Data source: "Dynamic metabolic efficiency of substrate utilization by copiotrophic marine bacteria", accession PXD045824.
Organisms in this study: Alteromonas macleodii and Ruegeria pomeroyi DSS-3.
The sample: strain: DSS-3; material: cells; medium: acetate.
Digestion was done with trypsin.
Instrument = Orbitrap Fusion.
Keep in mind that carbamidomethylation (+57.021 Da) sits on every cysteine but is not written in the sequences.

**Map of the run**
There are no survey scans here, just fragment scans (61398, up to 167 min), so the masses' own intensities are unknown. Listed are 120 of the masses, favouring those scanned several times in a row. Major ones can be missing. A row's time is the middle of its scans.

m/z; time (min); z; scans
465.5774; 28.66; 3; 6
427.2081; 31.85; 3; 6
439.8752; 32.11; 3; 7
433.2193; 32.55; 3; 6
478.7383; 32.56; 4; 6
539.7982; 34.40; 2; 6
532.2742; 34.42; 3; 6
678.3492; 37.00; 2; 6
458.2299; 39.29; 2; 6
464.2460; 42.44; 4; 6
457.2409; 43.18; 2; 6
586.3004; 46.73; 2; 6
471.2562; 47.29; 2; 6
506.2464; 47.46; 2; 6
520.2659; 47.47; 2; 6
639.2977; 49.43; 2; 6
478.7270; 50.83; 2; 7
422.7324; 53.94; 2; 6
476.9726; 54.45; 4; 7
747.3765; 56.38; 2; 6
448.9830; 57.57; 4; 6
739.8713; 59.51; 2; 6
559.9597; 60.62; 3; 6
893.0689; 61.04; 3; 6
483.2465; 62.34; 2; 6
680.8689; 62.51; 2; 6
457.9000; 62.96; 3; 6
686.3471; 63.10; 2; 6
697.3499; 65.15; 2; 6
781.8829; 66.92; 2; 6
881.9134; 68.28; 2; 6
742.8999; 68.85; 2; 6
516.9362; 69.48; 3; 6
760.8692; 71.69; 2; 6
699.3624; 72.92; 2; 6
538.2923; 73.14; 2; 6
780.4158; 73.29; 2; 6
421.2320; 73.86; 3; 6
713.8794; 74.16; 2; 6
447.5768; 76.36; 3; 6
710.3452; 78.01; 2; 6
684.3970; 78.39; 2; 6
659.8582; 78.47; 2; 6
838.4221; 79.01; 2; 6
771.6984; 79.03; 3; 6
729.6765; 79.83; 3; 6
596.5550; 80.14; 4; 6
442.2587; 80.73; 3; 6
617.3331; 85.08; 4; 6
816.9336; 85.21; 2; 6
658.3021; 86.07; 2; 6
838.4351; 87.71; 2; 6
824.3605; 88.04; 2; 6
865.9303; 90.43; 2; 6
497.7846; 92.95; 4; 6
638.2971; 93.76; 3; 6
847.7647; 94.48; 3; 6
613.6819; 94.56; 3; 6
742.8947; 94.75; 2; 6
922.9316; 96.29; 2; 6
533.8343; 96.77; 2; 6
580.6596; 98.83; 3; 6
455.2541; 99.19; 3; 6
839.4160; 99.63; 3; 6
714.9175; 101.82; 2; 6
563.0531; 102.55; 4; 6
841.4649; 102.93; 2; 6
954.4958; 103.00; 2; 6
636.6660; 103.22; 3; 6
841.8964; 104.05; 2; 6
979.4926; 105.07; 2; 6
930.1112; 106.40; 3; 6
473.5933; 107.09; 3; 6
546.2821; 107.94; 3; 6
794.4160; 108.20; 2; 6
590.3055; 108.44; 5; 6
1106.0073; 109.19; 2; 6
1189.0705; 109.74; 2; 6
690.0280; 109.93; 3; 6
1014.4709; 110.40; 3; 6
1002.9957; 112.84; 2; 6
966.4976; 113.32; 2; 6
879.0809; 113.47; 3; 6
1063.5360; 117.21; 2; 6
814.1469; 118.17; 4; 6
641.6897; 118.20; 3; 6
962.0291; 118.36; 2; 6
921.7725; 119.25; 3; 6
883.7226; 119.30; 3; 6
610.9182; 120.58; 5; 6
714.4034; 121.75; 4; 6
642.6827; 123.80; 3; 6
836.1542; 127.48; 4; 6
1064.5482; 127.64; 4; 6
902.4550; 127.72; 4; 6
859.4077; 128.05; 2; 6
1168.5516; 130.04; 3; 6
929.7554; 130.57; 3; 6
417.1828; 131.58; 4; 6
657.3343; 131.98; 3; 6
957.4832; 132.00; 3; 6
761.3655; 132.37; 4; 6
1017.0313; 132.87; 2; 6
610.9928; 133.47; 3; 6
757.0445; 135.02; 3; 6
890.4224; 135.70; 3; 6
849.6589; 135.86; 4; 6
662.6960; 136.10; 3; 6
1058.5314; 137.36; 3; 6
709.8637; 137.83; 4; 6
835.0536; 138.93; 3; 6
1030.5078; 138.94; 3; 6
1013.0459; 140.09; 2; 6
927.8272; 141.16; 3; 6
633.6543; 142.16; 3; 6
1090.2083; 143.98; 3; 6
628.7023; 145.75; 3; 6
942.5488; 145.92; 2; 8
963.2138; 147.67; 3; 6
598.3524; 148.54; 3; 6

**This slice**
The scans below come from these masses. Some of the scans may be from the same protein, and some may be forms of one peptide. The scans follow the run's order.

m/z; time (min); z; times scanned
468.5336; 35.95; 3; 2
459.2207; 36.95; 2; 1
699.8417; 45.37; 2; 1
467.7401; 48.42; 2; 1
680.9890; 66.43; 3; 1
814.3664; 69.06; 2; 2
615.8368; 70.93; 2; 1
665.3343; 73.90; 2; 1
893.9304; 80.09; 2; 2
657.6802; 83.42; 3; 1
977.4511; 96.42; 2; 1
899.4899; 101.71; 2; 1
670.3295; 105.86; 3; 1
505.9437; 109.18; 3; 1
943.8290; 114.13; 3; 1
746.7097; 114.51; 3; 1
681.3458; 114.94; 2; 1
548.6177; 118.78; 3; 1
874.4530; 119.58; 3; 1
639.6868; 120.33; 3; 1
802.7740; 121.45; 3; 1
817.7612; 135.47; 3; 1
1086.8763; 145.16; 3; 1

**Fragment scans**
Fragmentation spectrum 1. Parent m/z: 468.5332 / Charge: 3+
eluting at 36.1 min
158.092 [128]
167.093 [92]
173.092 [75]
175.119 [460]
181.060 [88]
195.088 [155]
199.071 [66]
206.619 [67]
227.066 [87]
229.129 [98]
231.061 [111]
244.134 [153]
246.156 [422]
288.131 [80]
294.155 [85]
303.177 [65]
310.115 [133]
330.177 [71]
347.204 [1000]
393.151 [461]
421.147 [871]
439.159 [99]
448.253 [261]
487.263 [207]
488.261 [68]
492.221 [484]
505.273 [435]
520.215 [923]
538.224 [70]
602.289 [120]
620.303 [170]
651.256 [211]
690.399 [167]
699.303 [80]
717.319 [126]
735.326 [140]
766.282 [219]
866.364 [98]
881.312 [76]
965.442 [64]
Peaks accounted for: [(158.092, "y1-NH3"), (167.093, "GH-CO internal"), (173.092, "TA internal"), (175.119, "y1"), (195.088, "GH internal"), (227.066, "b2-H2O"), (229.129, "y2-NH3"), (231.061, "DD internal"), (244.134, "y5-H2O++"), (246.156, "y2"), (294.155, "GHV internal"), (310.115, "DGH internal"), (330.177, "y3-NH3"), (347.204, "y3"), (421.147, "b4-H2O"), (439.159, "b4"), (448.253, "y4"), (487.263, "y5-H2O"), (505.273, "y5"), (520.215, "b5-H2O"), (538.224, "b5"), (602.289, "y6-H2O"), (620.303, "y6"), (651.256, "b6-H2O"), (717.319, "y7-H2O"), (735.326, "y7"), (766.282, "b7-H2O"), (866.364, "y8"), (881.312, "b8-H2O"), (965.442, "y9")]
Suggested sequence: EDGHVMDDGTTAR
Confidence in the match: almost certain

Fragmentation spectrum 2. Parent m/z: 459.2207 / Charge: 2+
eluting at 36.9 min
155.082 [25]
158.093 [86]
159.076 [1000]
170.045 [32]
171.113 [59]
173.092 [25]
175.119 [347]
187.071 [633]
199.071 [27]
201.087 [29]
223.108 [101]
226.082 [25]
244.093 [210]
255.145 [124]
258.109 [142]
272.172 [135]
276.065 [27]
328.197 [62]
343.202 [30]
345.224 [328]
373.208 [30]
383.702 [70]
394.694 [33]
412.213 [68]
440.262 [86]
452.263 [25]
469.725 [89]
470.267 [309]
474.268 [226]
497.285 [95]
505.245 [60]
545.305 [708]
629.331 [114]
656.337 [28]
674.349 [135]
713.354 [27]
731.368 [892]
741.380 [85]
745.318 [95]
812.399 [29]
Peaks accounted for: [(158.093, "y1-NH3"), (159.076, "a2"), (171.113, "GI internal"), (173.092, "EA-CO internal"), (175.119, "y1"), (187.071, "b2"), (201.087, "EA internal"), (226.082, "b3-H2O"), (244.093, "b3"), (258.109, "AGE internal"), (328.197, "y3-NH3"), (345.224, "y3"), (474.268, "y4"), (545.305, "y5"), (656.337, "y6-H2O"), (674.349, "y6"), (713.354, "y7-H2O"), (731.368, "y7")]
Suggested sequence: DAGEAEGIR
Confidence in the match: almost certain

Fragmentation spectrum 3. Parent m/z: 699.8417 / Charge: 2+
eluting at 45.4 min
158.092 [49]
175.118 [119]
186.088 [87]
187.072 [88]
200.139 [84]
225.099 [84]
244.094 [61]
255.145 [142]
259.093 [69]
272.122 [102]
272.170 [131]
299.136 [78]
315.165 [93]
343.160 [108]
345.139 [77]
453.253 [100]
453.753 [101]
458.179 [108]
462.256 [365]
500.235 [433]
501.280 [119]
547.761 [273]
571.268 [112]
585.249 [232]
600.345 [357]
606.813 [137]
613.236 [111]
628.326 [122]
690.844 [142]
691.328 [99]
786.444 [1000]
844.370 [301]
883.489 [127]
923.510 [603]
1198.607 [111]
Peaks accounted for: [(158.092, "y1-NH3"), (175.118, "y1"), (187.072, "b2"), (225.099, "HS internal"), (244.094, "b3"), (255.145, "y2-NH3"), (272.170, "y2"), (345.139, "b4"), (453.253, "y8-H2O++"), (453.753, "y8-H2O++ isotope"), (458.179, "b5-H2O"), (462.256, "y8++"), (500.235, "b10++"), (501.280, "y4"), (600.345, "y5"), (606.813, "y11++"), (613.236, "b6"), (690.844, "p-H2O++"), (691.328, "p-NH3++"), (786.444, "y7"), (923.510, "y8")]
Suggested sequence: ADGTMHSVVTQPR
Confidence in the match: almost certain

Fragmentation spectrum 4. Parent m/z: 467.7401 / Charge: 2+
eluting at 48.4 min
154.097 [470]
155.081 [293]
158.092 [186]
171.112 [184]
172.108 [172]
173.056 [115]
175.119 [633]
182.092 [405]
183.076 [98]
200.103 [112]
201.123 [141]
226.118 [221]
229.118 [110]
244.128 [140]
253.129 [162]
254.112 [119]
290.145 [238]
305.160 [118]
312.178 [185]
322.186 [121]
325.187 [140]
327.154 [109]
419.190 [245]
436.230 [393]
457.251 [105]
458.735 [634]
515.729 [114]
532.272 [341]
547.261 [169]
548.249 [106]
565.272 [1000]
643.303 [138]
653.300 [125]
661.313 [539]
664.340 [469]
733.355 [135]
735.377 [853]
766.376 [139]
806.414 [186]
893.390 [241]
Peaks accounted for: [(158.092, "y1-NH3"), (171.112, "AV internal"), (172.108, "a2"), (175.119, "y1"), (182.092, "b2-H2O"), (183.076, "b2-NH3"), (200.103, "b2"), (201.123, "VE-CO internal"), (229.118, "VE internal"), (253.129, "b3-H2O"), (254.112, "b3-NH3"), (305.160, "y2-NH3"), (322.186, "y2"), (436.230, "y3"), (458.735, "p-H2O++"), (547.261, "y4-H2O"), (548.249, "y4-NH3"), (565.272, "y4"), (664.340, "y5"), (735.377, "y6"), (806.414, "y7")]
Suggested sequence: QAAVENFR
Confidence in the match: almost certain

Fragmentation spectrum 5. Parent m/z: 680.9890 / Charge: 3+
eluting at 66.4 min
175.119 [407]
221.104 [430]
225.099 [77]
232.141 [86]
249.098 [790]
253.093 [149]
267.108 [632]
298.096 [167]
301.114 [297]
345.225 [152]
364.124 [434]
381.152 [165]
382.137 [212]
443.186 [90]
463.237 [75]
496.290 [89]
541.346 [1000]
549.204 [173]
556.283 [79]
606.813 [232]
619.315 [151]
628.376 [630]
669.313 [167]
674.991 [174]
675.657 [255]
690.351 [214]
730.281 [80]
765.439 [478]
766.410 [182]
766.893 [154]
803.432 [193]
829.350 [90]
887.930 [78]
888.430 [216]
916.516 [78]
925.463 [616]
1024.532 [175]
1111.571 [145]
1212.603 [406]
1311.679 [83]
Peaks accounted for: [(175.119, "y1"), (225.099, "HS internal"), (232.141, "y2"), (249.098, "b2-H2O"), (253.093, "HD internal"), (267.108, "b2"), (298.096, "CH internal"), (345.225, "y3"), (364.124, "b3-H2O"), (381.152, "HDQ internal"), (382.137, "b3"), (463.237, "y8++"), (541.346, "y5"), (549.204, "b5-H2O"), (556.283, "y10++"), (606.813, "y11++"), (628.376, "y6"), (674.991, "p-H2O+++"), (730.281, "b6"), (765.439, "y7"), (829.350, "b7"), (887.930, "y16++"), (925.463, "y8"), (1024.532, "y9"), (1111.571, "y10"), (1212.603, "y11"), (1311.679, "y12")]
Suggested sequence: EHDQGYVTSVCHSPVLGR
Confidence in the match: almost certain
Further peaks fit a co-eluting peptide: DANAALLAAQSGTR, charge 2, m/z 679.85; its peaks: b3 301.114, b5 443.186, y6 619.315, y7 690.351, y8 803.432, y9 916.516

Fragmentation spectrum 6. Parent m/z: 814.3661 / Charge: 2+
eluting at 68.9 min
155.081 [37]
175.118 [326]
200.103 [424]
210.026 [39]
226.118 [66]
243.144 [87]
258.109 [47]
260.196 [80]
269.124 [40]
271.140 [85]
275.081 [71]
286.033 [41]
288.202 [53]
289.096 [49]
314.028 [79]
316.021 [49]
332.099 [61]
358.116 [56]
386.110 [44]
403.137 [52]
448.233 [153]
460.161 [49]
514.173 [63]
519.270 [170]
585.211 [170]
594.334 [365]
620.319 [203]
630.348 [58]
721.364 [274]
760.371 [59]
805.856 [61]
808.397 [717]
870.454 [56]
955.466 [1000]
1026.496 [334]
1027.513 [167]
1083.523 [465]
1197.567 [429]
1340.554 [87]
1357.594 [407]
Peaks accounted for: [(175.118, "y1"), (200.103, "b3"), (243.144, "a4"), (271.140, "b4"), (275.081, "CN internal"), (288.202, "y2"), (289.096, "GAC internal"), (332.099, "CNG internal"), (403.137, "GACN internal"), (448.233, "y3"), (519.270, "y4"), (585.211, "b7-NH3"), (620.319, "y5"), (721.364, "y6"), (805.856, "p-NH3++"), (808.397, "y7"), (955.466, "y8"), (1026.496, "y9"), (1083.523, "y10"), (1197.567, "y11"), (1357.594, "y12")]
Suggested sequence: AAGACNGAFSTTACLR
Confidence in the match: almost certain

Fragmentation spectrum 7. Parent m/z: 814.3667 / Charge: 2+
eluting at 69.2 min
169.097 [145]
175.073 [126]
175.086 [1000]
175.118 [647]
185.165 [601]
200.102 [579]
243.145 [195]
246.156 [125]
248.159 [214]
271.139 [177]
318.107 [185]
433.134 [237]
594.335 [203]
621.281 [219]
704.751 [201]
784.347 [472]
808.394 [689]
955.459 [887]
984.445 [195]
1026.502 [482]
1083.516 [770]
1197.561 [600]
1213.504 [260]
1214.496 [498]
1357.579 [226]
The same precursor as scan 6 and at about the same time. Recurring here: scan 6's b4, y1, y7, y8, y9, y10, y11 and y12.
Peaks accounted for: [(175.118, "y1"), (200.102, "b3"), (243.145, "a4"), (271.139, "b4"), (808.394, "y7"), (955.459, "y8"), (1026.502, "y9"), (1083.516, "y10"), (1197.561, "y11"), (1357.579, "y12")]
Suggested sequence: AAGACNGAFSTTACLR
Confidence in the match: almost certain

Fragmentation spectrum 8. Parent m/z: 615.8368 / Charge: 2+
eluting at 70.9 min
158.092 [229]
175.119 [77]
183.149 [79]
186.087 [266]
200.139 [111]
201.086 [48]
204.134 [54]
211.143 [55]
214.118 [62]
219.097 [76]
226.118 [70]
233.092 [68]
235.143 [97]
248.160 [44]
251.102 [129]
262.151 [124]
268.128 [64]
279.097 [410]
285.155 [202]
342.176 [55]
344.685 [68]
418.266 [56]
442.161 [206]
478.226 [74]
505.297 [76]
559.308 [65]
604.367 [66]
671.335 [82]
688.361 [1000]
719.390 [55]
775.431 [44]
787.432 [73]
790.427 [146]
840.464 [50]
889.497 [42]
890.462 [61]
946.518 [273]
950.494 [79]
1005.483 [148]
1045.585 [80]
Peaks accounted for: [(158.092, "a2"), (186.087, "b2"), (204.134, "y2"), (268.128, "b3-NH3"), (285.155, "b3"), (342.176, "b4"), (418.266, "y4"), (505.297, "y5"), (604.367, "y6"), (719.390, "y7"), (790.427, "y8"), (889.497, "y9"), (946.518, "y10"), (1045.585, "y11")]
Suggested sequence: NAVGVADVSTLGK
Confidence in the match: almost certain
Further peaks fit a co-eluting peptide: YDYVPISESR, charge 2, m/z 614.79; its peaks: y1 175.119, y2 262.151, b2 279.097, b3 442.161, y4 478.226, y6 688.361, y7 787.432, y8 950.494

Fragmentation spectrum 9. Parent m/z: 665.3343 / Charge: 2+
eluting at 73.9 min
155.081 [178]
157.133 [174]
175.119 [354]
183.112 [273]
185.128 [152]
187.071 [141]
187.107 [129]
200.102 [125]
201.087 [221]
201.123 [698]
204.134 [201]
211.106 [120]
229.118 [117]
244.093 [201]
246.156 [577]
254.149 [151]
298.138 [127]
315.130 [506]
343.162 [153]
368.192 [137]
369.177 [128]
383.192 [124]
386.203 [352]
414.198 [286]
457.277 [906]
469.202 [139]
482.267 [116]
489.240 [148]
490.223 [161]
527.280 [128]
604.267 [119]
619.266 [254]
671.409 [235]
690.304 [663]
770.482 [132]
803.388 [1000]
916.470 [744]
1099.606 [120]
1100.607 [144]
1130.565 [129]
Peaks accounted for: [(157.133, "LA-CO internal"), (175.119, "y1"), (185.128, "LA internal"), (187.071, "AD internal"), (200.102, "b3"), (201.087, "AE internal"), (244.093, "GAD internal"), (246.156, "y2"), (315.130, "b4"), (343.162, "GADV internal"), (386.203, "a5"), (414.198, "b5"), (490.223, "y4"), (527.280, "b6"), (619.266, "y5"), (690.304, "y6"), (803.388, "y7"), (916.470, "y8"), (1130.565, "y10")]
Suggested sequence: AGADVILAEEDAR
Confidence in the match: almost certain

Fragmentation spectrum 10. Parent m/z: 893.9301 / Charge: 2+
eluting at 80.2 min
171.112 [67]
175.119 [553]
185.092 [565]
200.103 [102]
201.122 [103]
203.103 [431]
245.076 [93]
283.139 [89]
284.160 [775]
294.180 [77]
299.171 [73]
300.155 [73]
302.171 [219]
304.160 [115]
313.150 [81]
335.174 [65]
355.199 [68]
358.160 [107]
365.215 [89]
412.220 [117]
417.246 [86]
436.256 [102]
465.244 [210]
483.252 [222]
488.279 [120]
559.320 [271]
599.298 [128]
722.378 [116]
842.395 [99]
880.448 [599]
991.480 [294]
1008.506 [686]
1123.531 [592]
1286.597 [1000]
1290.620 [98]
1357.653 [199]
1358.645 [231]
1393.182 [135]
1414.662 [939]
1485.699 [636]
Peaks accounted for: [(171.112, "VA internal"), (175.119, "y1"), (185.092, "b2-H2O"), (200.103, "AGA internal"), (201.122, "TV internal"), (203.103, "b2"), (284.160, "b3-H2O"), (299.171, "VAGA internal"), (302.171, "b3"), (304.160, "y2"), (355.199, "b4-H2O"), (412.220, "b5-H2O"), (417.246, "y3"), (483.252, "b6-H2O"), (488.279, "y4"), (559.320, "y5"), (722.378, "y6"), (880.448, "y8"), (991.480, "y9-NH3"), (1008.506, "y9"), (1123.531, "y10"), (1286.597, "y11"), (1357.653, "y12"), (1414.662, "y13"), (1485.699, "y14")]
Suggested sequence: TTVAGAYDQGTYAALER
Confidence in the match: almost certain

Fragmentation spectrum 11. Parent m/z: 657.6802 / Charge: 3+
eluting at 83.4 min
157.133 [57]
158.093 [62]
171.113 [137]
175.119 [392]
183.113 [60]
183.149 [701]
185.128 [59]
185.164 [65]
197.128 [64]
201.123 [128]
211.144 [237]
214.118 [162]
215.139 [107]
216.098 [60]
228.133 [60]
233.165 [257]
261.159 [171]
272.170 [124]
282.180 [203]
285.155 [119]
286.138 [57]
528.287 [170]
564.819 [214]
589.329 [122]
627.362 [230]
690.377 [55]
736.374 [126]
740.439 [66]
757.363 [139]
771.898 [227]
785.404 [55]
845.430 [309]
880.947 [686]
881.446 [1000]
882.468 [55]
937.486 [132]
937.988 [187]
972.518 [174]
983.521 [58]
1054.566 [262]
Peaks accounted for: [(157.133, "IA-CO internal"), (158.093, "y1-NH3"), (171.113, "GI internal"), (175.119, "y1"), (183.149, "a2"), (185.128, "IA internal"), (211.144, "b2"), (228.133, "GAV internal"), (282.180, "b3"), (564.819, "y11++"), (736.374, "y14++"), (771.898, "y15++"), (785.404, "b15++"), (845.430, "y16++"), (880.947, "y17++"), (881.446, "y17++ isotope"), (937.486, "y18++"), (937.988, "y18++ isotope"), (972.518, "y10")]
Suggested sequence: PIAFANNDRPGIMTAGAVR
Confidence in the match: almost certain

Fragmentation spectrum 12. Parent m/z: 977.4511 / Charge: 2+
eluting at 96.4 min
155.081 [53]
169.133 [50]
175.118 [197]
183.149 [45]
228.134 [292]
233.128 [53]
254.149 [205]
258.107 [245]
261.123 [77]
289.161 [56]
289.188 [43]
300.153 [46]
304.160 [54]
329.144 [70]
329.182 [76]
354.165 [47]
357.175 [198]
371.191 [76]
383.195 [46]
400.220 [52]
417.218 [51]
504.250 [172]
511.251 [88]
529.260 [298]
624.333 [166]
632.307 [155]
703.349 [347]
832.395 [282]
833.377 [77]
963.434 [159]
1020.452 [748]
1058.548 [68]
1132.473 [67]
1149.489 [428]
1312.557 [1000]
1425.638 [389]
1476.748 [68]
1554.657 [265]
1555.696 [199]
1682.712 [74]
Peaks accounted for: [(155.081, "b2-H2O"), (175.118, "y1"), (228.134, "VQ internal"), (254.149, "b3-H2O"), (258.107, "QE internal"), (289.161, "y2"), (329.144, "EAQ internal"), (329.182, "TVQ internal"), (357.175, "VQE internal"), (371.191, "QEI internal"), (383.195, "b4-NH3"), (400.220, "b4"), (417.218, "y3"), (504.250, "y4"), (511.251, "b5-H2O"), (529.260, "b5"), (624.333, "b6-H2O"), (632.307, "y5"), (703.349, "y6"), (832.395, "y7"), (963.434, "y8"), (1020.452, "y9"), (1132.473, "y10-NH3"), (1149.489, "y10"), (1312.557, "y11"), (1425.638, "y12"), (1554.657, "y13"), (1682.712, "y14")]
Suggested sequence: ATVQEIYEGMEAQSQNR
Confidence in the match: almost certain

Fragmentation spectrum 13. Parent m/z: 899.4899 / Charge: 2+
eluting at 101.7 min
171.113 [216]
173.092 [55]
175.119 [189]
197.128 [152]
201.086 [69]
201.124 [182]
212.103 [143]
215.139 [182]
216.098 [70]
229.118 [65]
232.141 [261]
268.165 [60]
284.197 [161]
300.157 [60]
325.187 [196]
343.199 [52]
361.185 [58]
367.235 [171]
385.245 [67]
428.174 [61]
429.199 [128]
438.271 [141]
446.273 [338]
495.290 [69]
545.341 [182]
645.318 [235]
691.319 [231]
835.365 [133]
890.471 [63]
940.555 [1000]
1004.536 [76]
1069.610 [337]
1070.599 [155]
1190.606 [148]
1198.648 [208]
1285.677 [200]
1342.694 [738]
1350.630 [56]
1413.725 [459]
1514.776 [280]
Peaks accounted for: [(171.113, "b2"), (173.092, "TA internal"), (175.119, "y1"), (197.128, "LT-H2O internal"), (201.124, "VT internal"), (212.103, "PN internal"), (215.139, "LT internal"), (216.098, "AGS internal"), (232.141, "y2"), (284.197, "b3"), (343.199, "LTAG internal"), (367.235, "b4-H2O"), (385.245, "b4"), (438.271, "b5-H2O"), (446.273, "y4"), (495.290, "b6-H2O"), (545.341, "y5"), (940.555, "y9"), (1069.610, "y10"), (1198.648, "y11"), (1285.677, "y12"), (1342.694, "y13"), (1413.725, "y14"), (1514.776, "y15")]
Suggested sequence: GILTAGSEEPNALVTIGR
Confidence in the match: almost certain

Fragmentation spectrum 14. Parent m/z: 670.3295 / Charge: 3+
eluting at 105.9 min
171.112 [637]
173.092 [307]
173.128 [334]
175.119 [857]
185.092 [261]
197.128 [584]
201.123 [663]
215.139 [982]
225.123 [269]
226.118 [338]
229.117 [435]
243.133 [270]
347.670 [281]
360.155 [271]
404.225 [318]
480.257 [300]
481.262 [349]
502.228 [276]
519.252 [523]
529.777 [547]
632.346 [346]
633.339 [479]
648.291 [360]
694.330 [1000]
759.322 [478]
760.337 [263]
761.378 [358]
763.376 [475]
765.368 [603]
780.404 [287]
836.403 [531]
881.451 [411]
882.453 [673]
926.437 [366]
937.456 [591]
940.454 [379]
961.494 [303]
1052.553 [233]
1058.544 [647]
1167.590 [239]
Peaks accounted for: [(175.119, "y1"), (185.092, "a2"), (347.670, "y5++"), (360.155, "b3"), (502.228, "b5"), (694.330, "y5"), (759.322, "b8"), (765.368, "y6"), (836.403, "y7"), (937.456, "y8")]
Suggested sequence: DPFAAEAGLTVTAAPQMYR
Confidence in the match: highly likely

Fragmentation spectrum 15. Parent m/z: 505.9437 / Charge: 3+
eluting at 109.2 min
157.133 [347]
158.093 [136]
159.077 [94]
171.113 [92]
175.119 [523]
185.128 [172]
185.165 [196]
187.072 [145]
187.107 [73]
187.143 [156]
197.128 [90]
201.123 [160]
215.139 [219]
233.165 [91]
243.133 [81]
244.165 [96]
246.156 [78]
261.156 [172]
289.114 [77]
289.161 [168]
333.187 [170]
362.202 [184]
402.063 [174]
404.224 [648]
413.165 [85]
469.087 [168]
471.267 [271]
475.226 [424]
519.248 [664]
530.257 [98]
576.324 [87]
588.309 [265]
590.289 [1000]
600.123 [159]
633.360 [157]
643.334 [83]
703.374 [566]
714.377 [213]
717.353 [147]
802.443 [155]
Peaks accounted for: [(157.133, "AL-CO internal"), (158.093, "y1-NH3"), (159.077, "TG internal"), (171.113, "VA internal"), (175.119, "y1"), (185.128, "AL internal"), (187.072, "AD internal"), (289.114, "b3"), (333.187, "y3"), (404.224, "y4"), (519.248, "y5"), (530.257, "b6"), (590.289, "y6"), (643.334, "b7"), (703.374, "y7"), (714.377, "b8"), (802.443, "y8")]
Suggested sequence: SSNVAALAVLADATGR
Confidence in the match: almost certain

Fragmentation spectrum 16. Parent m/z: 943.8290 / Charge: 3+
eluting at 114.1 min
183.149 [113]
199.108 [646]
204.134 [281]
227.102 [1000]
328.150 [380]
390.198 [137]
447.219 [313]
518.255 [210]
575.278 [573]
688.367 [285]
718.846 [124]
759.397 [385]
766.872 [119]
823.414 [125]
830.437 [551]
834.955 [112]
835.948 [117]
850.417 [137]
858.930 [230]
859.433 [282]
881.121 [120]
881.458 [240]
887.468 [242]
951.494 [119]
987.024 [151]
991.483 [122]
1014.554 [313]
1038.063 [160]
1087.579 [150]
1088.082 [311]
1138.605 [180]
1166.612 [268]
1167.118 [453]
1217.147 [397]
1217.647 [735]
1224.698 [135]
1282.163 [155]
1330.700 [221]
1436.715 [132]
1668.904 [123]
Peaks accounted for: [(204.134, "y2"), (328.150, "PET internal"), (390.198, "y4"), (447.219, "y5"), (518.255, "y6"), (575.278, "y7"), (688.367, "y8"), (759.397, "y9"), (830.437, "y10"), (834.955, "y18++"), (1014.554, "y12"), (1087.579, "y22++"), (1088.082, "y22++ isotope"), (1166.612, "y24++"), (1167.118, "y24++ isotope"), (1217.147, "y25++"), (1217.647, "y25++ isotope"), (1224.698, "y14"), (1668.904, "y18")]
Suggested sequence: GIPETGTTTFRPPYSPIAIAALGAGGEGK
Confidence in the match: almost certain

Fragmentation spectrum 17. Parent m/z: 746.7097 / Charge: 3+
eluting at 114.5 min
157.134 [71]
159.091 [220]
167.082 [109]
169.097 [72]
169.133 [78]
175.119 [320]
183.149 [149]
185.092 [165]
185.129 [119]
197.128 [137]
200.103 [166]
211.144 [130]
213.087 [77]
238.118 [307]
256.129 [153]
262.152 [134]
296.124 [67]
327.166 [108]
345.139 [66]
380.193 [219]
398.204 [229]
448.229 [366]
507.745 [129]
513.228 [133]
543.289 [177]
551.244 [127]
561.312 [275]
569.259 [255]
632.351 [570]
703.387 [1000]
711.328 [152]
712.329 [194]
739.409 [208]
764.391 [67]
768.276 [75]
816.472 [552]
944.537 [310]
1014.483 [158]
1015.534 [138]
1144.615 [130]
Peaks accounted for: [(157.134, "IA-CO internal"), (159.091, "imm. W"), (167.082, "PS-H2O internal"), (169.097, "AP internal"), (175.119, "y1"), (185.092, "PS internal"), (185.129, "IA internal"), (200.103, "AQ internal"), (238.118, "APS-H2O internal"), (256.129, "APS internal"), (262.152, "y2"), (327.166, "b4"), (345.139, "SGAE internal"), (380.193, "b5-H2O"), (398.204, "b5"), (448.229, "y3"), (513.228, "PASGAE internal"), (561.312, "y4"), (569.259, "PSAPSE internal"), (632.351, "y5"), (703.387, "y6"), (711.328, "b8"), (764.391, "y15++"), (816.472, "y7"), (944.537, "y8"), (1144.615, "y10")]
Suggested sequence: AAPSAPSEPASGAEAQIAAIWSR
Confidence in the match: almost certain

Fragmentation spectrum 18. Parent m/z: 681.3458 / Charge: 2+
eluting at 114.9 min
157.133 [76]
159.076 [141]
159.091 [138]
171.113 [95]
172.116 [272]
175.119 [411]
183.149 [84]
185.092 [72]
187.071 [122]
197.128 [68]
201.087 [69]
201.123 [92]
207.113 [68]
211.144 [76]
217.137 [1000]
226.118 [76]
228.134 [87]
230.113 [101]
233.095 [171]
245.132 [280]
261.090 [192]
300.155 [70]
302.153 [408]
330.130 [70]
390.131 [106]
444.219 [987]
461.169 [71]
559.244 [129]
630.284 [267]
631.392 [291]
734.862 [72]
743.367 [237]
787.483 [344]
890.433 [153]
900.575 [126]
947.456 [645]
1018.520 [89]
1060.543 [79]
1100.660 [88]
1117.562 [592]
Peaks accounted for: [(159.076, "AD-CO internal"), (171.113, "IG internal"), (175.119, "y1"), (187.071, "AD internal"), (217.137, "a2"), (228.134, "GLG internal"), (245.132, "b2"), (300.155, "LAD internal"), (302.153, "b3"), (444.219, "y4"), (559.244, "y5"), (630.284, "y6"), (743.367, "y7"), (890.433, "y8"), (947.456, "y9"), (1060.543, "y10"), (1117.562, "y11")]
Suggested sequence: MIGLGFLADGPDR
Confidence in the match: almost certain

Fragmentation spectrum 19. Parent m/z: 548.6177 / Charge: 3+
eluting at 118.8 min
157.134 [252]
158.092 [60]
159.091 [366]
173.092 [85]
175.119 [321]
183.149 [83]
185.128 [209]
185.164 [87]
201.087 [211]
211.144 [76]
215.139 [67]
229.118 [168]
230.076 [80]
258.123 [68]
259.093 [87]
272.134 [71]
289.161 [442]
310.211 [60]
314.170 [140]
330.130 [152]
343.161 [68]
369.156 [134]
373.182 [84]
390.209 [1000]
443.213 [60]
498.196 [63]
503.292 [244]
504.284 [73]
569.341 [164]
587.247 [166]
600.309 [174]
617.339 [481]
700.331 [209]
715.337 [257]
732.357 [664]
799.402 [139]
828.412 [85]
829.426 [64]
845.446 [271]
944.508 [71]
Peaks accounted for: [(157.134, "a2"), (158.092, "y1-NH3"), (159.091, "imm. W"), (173.092, "AE-CO internal"), (175.119, "y1"), (185.128, "b2"), (201.087, "AE internal"), (215.139, "LT internal"), (229.118, "ID internal"), (230.076, "DN internal"), (258.123, "WA internal"), (259.093, "EE internal"), (272.134, "y3-NH3"), (289.161, "y3"), (314.170, "b3"), (330.130, "AEE internal"), (343.161, "IDN internal"), (373.182, "y4-NH3"), (390.209, "y4"), (443.213, "b4"), (503.292, "y5"), (600.309, "y6-NH3"), (617.339, "y6"), (700.331, "b6"), (715.337, "y7-NH3"), (732.357, "y7"), (799.402, "b7"), (828.412, "y8-NH3"), (845.446, "y8"), (944.508, "y9")]
Suggested sequence: IAEEWAVIDNLTGGR
Confidence in the match: almost certain

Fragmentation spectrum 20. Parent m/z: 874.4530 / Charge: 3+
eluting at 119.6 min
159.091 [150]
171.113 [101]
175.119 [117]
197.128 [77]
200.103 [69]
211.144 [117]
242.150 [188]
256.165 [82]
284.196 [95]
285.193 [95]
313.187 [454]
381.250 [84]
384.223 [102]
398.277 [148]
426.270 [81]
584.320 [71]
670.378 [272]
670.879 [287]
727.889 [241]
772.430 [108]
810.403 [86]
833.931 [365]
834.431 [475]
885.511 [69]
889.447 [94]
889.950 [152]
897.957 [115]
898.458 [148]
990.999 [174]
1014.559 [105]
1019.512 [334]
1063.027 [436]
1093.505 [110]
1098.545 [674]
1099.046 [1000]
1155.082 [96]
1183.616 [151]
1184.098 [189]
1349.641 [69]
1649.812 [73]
Peaks accounted for: [(159.091, "imm. W"), (171.113, "LG internal"), (175.119, "y1"), (242.150, "ALG internal"), (256.165, "b3"), (284.196, "LGI internal"), (285.193, "a4"), (313.187, "b4"), (398.277, "a5"), (426.270, "b5"), (584.320, "y5"), (670.378, "y11++"), (670.879, "y11++ isotope"), (727.889, "y12++"), (810.403, "y7"), (833.931, "y14++"), (834.431, "y14++ isotope"), (889.447, "y15-NH3++"), (889.950, "y15-NH3++ isotope"), (897.957, "y15++"), (898.458, "y15++ isotope"), (990.999, "y16++"), (1019.512, "b19++"), (1063.027, "y18++"), (1098.545, "y19++"), (1099.046, "y19++ isotope"), (1155.082, "y20++"), (1649.812, "y14-NH3")]
Suggested sequence: AALGIASGWQPDDFILRPENTPPR
Confidence in the match: almost certain

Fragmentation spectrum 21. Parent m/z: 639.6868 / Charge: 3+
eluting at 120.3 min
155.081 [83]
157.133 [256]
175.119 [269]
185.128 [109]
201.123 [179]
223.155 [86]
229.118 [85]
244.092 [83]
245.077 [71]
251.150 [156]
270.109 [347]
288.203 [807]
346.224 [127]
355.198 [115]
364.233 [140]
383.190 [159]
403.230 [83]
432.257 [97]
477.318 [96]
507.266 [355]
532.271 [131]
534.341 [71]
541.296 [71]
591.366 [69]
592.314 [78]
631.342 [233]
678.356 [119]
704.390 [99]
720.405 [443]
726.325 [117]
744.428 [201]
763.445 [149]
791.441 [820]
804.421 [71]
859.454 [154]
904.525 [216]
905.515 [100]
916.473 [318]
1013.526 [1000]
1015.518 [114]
Peaks accounted for: [(155.081, "PG internal"), (157.133, "AL-CO internal"), (175.119, "y1"), (185.128, "AL internal"), (201.123, "DL-CO internal"), (223.155, "a2"), (229.118, "DL internal"), (244.092, "GGE internal"), (245.077, "ED internal"), (251.150, "b2"), (270.109, "PGD internal"), (288.203, "y2"), (346.224, "b3-H2O"), (364.233, "b3"), (383.190, "LPGD internal"), (403.230, "y3"), (477.318, "b4"), (507.266, "y9++"), (532.271, "y4"), (534.341, "b5"), (591.366, "b6"), (631.342, "y5"), (720.405, "b7"), (744.428, "y6"), (763.445, "a8"), (791.441, "b8"), (859.454, "y7"), (904.525, "b9"), (916.473, "y8"), (1013.526, "y9")]
Suggested sequence: HLLLGGEALPGDLVEDLR
Confidence in the match: almost certain

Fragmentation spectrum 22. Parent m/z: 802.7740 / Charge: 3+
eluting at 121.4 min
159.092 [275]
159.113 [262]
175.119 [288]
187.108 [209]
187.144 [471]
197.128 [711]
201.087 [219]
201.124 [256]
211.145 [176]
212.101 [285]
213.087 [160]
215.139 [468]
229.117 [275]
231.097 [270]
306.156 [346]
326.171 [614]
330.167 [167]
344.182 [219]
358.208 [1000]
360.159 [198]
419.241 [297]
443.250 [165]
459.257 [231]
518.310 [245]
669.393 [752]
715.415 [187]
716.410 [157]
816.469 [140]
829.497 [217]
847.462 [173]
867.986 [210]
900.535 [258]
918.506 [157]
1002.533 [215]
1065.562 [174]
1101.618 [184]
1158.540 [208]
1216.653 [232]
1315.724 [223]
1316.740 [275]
Peaks accounted for: [(187.144, "a2"), (197.128, "b2-H2O"), (201.124, "VT internal"), (211.145, "PL internal"), (212.101, "PN internal"), (213.087, "TE-H2O internal"), (215.139, "b2"), (229.117, "EV internal"), (231.097, "TE internal"), (306.156, "PAH internal"), (326.171, "b3-H2O"), (330.167, "TEV internal"), (344.182, "b3"), (358.208, "y3"), (360.159, "EVM internal"), (419.241, "PAHI internal"), (443.250, "b4"), (459.257, "y4"), (518.310, "PAHIV internal"), (669.393, "y6"), (816.469, "y7"), (1002.533, "y9"), (1216.653, "y11"), (1315.724, "y12")]
Suggested sequence: LTEVMVPAHIVTLDAFPLTPNK
Confidence in the match: highly likely

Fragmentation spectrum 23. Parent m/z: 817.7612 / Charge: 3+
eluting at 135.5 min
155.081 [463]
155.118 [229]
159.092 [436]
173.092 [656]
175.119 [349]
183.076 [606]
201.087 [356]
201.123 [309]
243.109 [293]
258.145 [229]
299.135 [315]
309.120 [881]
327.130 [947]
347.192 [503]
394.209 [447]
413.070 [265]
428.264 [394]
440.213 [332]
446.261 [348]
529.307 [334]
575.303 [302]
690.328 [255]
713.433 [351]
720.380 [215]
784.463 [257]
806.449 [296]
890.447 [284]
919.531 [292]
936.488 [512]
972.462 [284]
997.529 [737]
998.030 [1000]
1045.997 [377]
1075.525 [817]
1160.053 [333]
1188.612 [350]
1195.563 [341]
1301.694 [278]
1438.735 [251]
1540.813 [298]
Peaks accounted for: [(173.092, "a2"), (183.076, "b2-H2O"), (201.087, "b2"), (201.123, "SI internal"), (243.109, "GAN internal"), (258.145, "y2-H2O"), (327.130, "b4-H2O"), (347.192, "y3"), (440.213, "b5-H2O"), (446.261, "y4"), (575.303, "y5"), (690.328, "y6"), (890.447, "y8"), (997.529, "y19++"), (998.030, "y19++ isotope"), (1075.525, "y10"), (1188.612, "y11"), (1301.694, "y12")]
Suggested sequence: EAGSIGANVLTHLLGQSIDEVAEK
Confidence in the match: highly likely

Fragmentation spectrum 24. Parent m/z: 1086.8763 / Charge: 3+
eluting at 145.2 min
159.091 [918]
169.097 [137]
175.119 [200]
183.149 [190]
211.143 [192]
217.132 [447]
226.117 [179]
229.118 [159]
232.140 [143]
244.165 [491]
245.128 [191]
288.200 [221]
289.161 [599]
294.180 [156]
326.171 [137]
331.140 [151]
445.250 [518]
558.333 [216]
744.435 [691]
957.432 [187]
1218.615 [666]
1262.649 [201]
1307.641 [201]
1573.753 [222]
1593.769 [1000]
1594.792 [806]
Peaks accounted for: [(159.091, "imm. W"), (175.119, "y1"), (183.149, "PI-CO internal"), (211.143, "PI internal"), (217.132, "PF-CO internal"), (229.118, "b2"), (232.140, "y2"), (245.128, "PF internal"), (289.161, "y3"), (326.171, "PID internal"), (445.250, "y5"), (558.333, "y6"), (744.435, "y8"), (1218.615, "y13"), (1262.649, "b12-H2O"), (1593.769, "y16")]
Suggested sequence: EVLNGLLDTPIDAAGWPFMSCGAVSVLGVGGR
Confidence in the match: highly likely

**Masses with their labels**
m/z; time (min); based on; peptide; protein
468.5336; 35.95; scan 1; EDGHVMDDGTTAR; Sarcosine oxidase, alpha subunit family (Q5LSM1)
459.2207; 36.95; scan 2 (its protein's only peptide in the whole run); DAGEAEGIR; rnpA (rests on one peptide)
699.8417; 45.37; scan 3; ADGTMHSVVTQPR; Non-ribosomal peptide synthetase (Q5LV55)
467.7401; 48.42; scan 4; QAAVENFR; Sarcosine oxidase, alpha subunit family (Q5LSM1)
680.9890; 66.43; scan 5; EHDQGYVTSVCHSPVLGR; Sarcosine oxidase, alpha subunit family (Q5LSM1)
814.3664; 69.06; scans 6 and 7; AAGACNGAFSTTACLR; Sarcosine oxidase, alpha subunit family (Q5LSM1)
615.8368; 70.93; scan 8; NAVGVADVSTLGK; Sarcosine oxidase, alpha subunit family (Q5LSM1)
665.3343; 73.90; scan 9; AGADVILAEEDAR; Sarcosine oxidase, alpha subunit family (Q5LSM1)
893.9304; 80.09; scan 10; TTVAGAYDQGTYAALER; Sarcosine oxidase, alpha subunit family (Q5LSM1)
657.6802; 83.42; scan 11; PIAFANNDRPGIMTAGAVR; Sarcosine oxidase, alpha subunit family (Q5LSM1)
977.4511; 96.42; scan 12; ATVQEIYEGMEAQSQNR; Sarcosine oxidase, alpha subunit family (Q5LSM1)
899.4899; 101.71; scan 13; GILTAGSEEPNALVTIGR; Sarcosine oxidase, alpha subunit family (Q5LSM1)
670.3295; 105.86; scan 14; DPFAAEAGLTVTAAPQMYR; Non-ribosomal peptide synthetase (Q5LV55)
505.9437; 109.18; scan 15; SSNVAALAVLADATGR; Sarcosine oxidase, alpha subunit family (Q5LSM1)
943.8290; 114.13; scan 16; GIPETGTTTFRPPYSPIAIAALGAGGEGK; Sarcosine oxidase, alpha subunit family (Q5LSM1)
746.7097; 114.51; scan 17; AAPSAPSEPASGAEAQIAAIWSR; Non-ribosomal peptide synthetase (Q5LV55)
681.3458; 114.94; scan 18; MIGLGFLADGPDR; Sarcosine oxidase, alpha subunit family (Q5LSM1)
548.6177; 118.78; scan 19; IAEEWAVIDNLTGGR; Non-ribosomal peptide synthetase (Q5LV55)
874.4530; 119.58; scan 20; AALGIASGWQPDDFILRPENTPPR; Non-ribosomal peptide synthetase (Q5LV55)
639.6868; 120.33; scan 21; HLLLGGEALPGDLVEDLR; Non-ribosomal peptide synthetase (Q5LV55)
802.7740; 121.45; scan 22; LTEVMVPAHIVTLDAFPLTPNK; Non-ribosomal peptide synthetase (Q5LV55)
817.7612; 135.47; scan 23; EAGSIGANVLTHLLGQSIDEVAEK; Non-ribosomal peptide synthetase (Q5LV55)
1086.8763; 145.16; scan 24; EVLNGLLDTPIDAAGWPFMSCGAVSVLGVGGR; Sarcosine oxidase, alpha subunit family (Q5LSM1)

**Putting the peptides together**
- Scans 1, 4, 5, 6, 7, 8, 9, 10, 11, 12, 13, 15, 16, 18 and 24: 14 peptides of Sarcosine oxidase, alpha subunit family (SPO1746, Q5LSM1). These scans cover residues 55-72, 82-98, 187-199, 239-255, 290-308, 438-453, 512-519, 539-583, 637-649, 685-697, 753-784 and 912-942 of its 977 residues.
- Scans 3, 14, 17, 19, 20, 21, 22 and 23: 8 peptides of Non-ribosomal peptide synthetase (SPO0847, Q5LV55). These scans cover residues 853-891, 917-929, 950-973, 1175-1192, 1279-1297, 1381-1402 and 1417-1439 of its 1534 residues.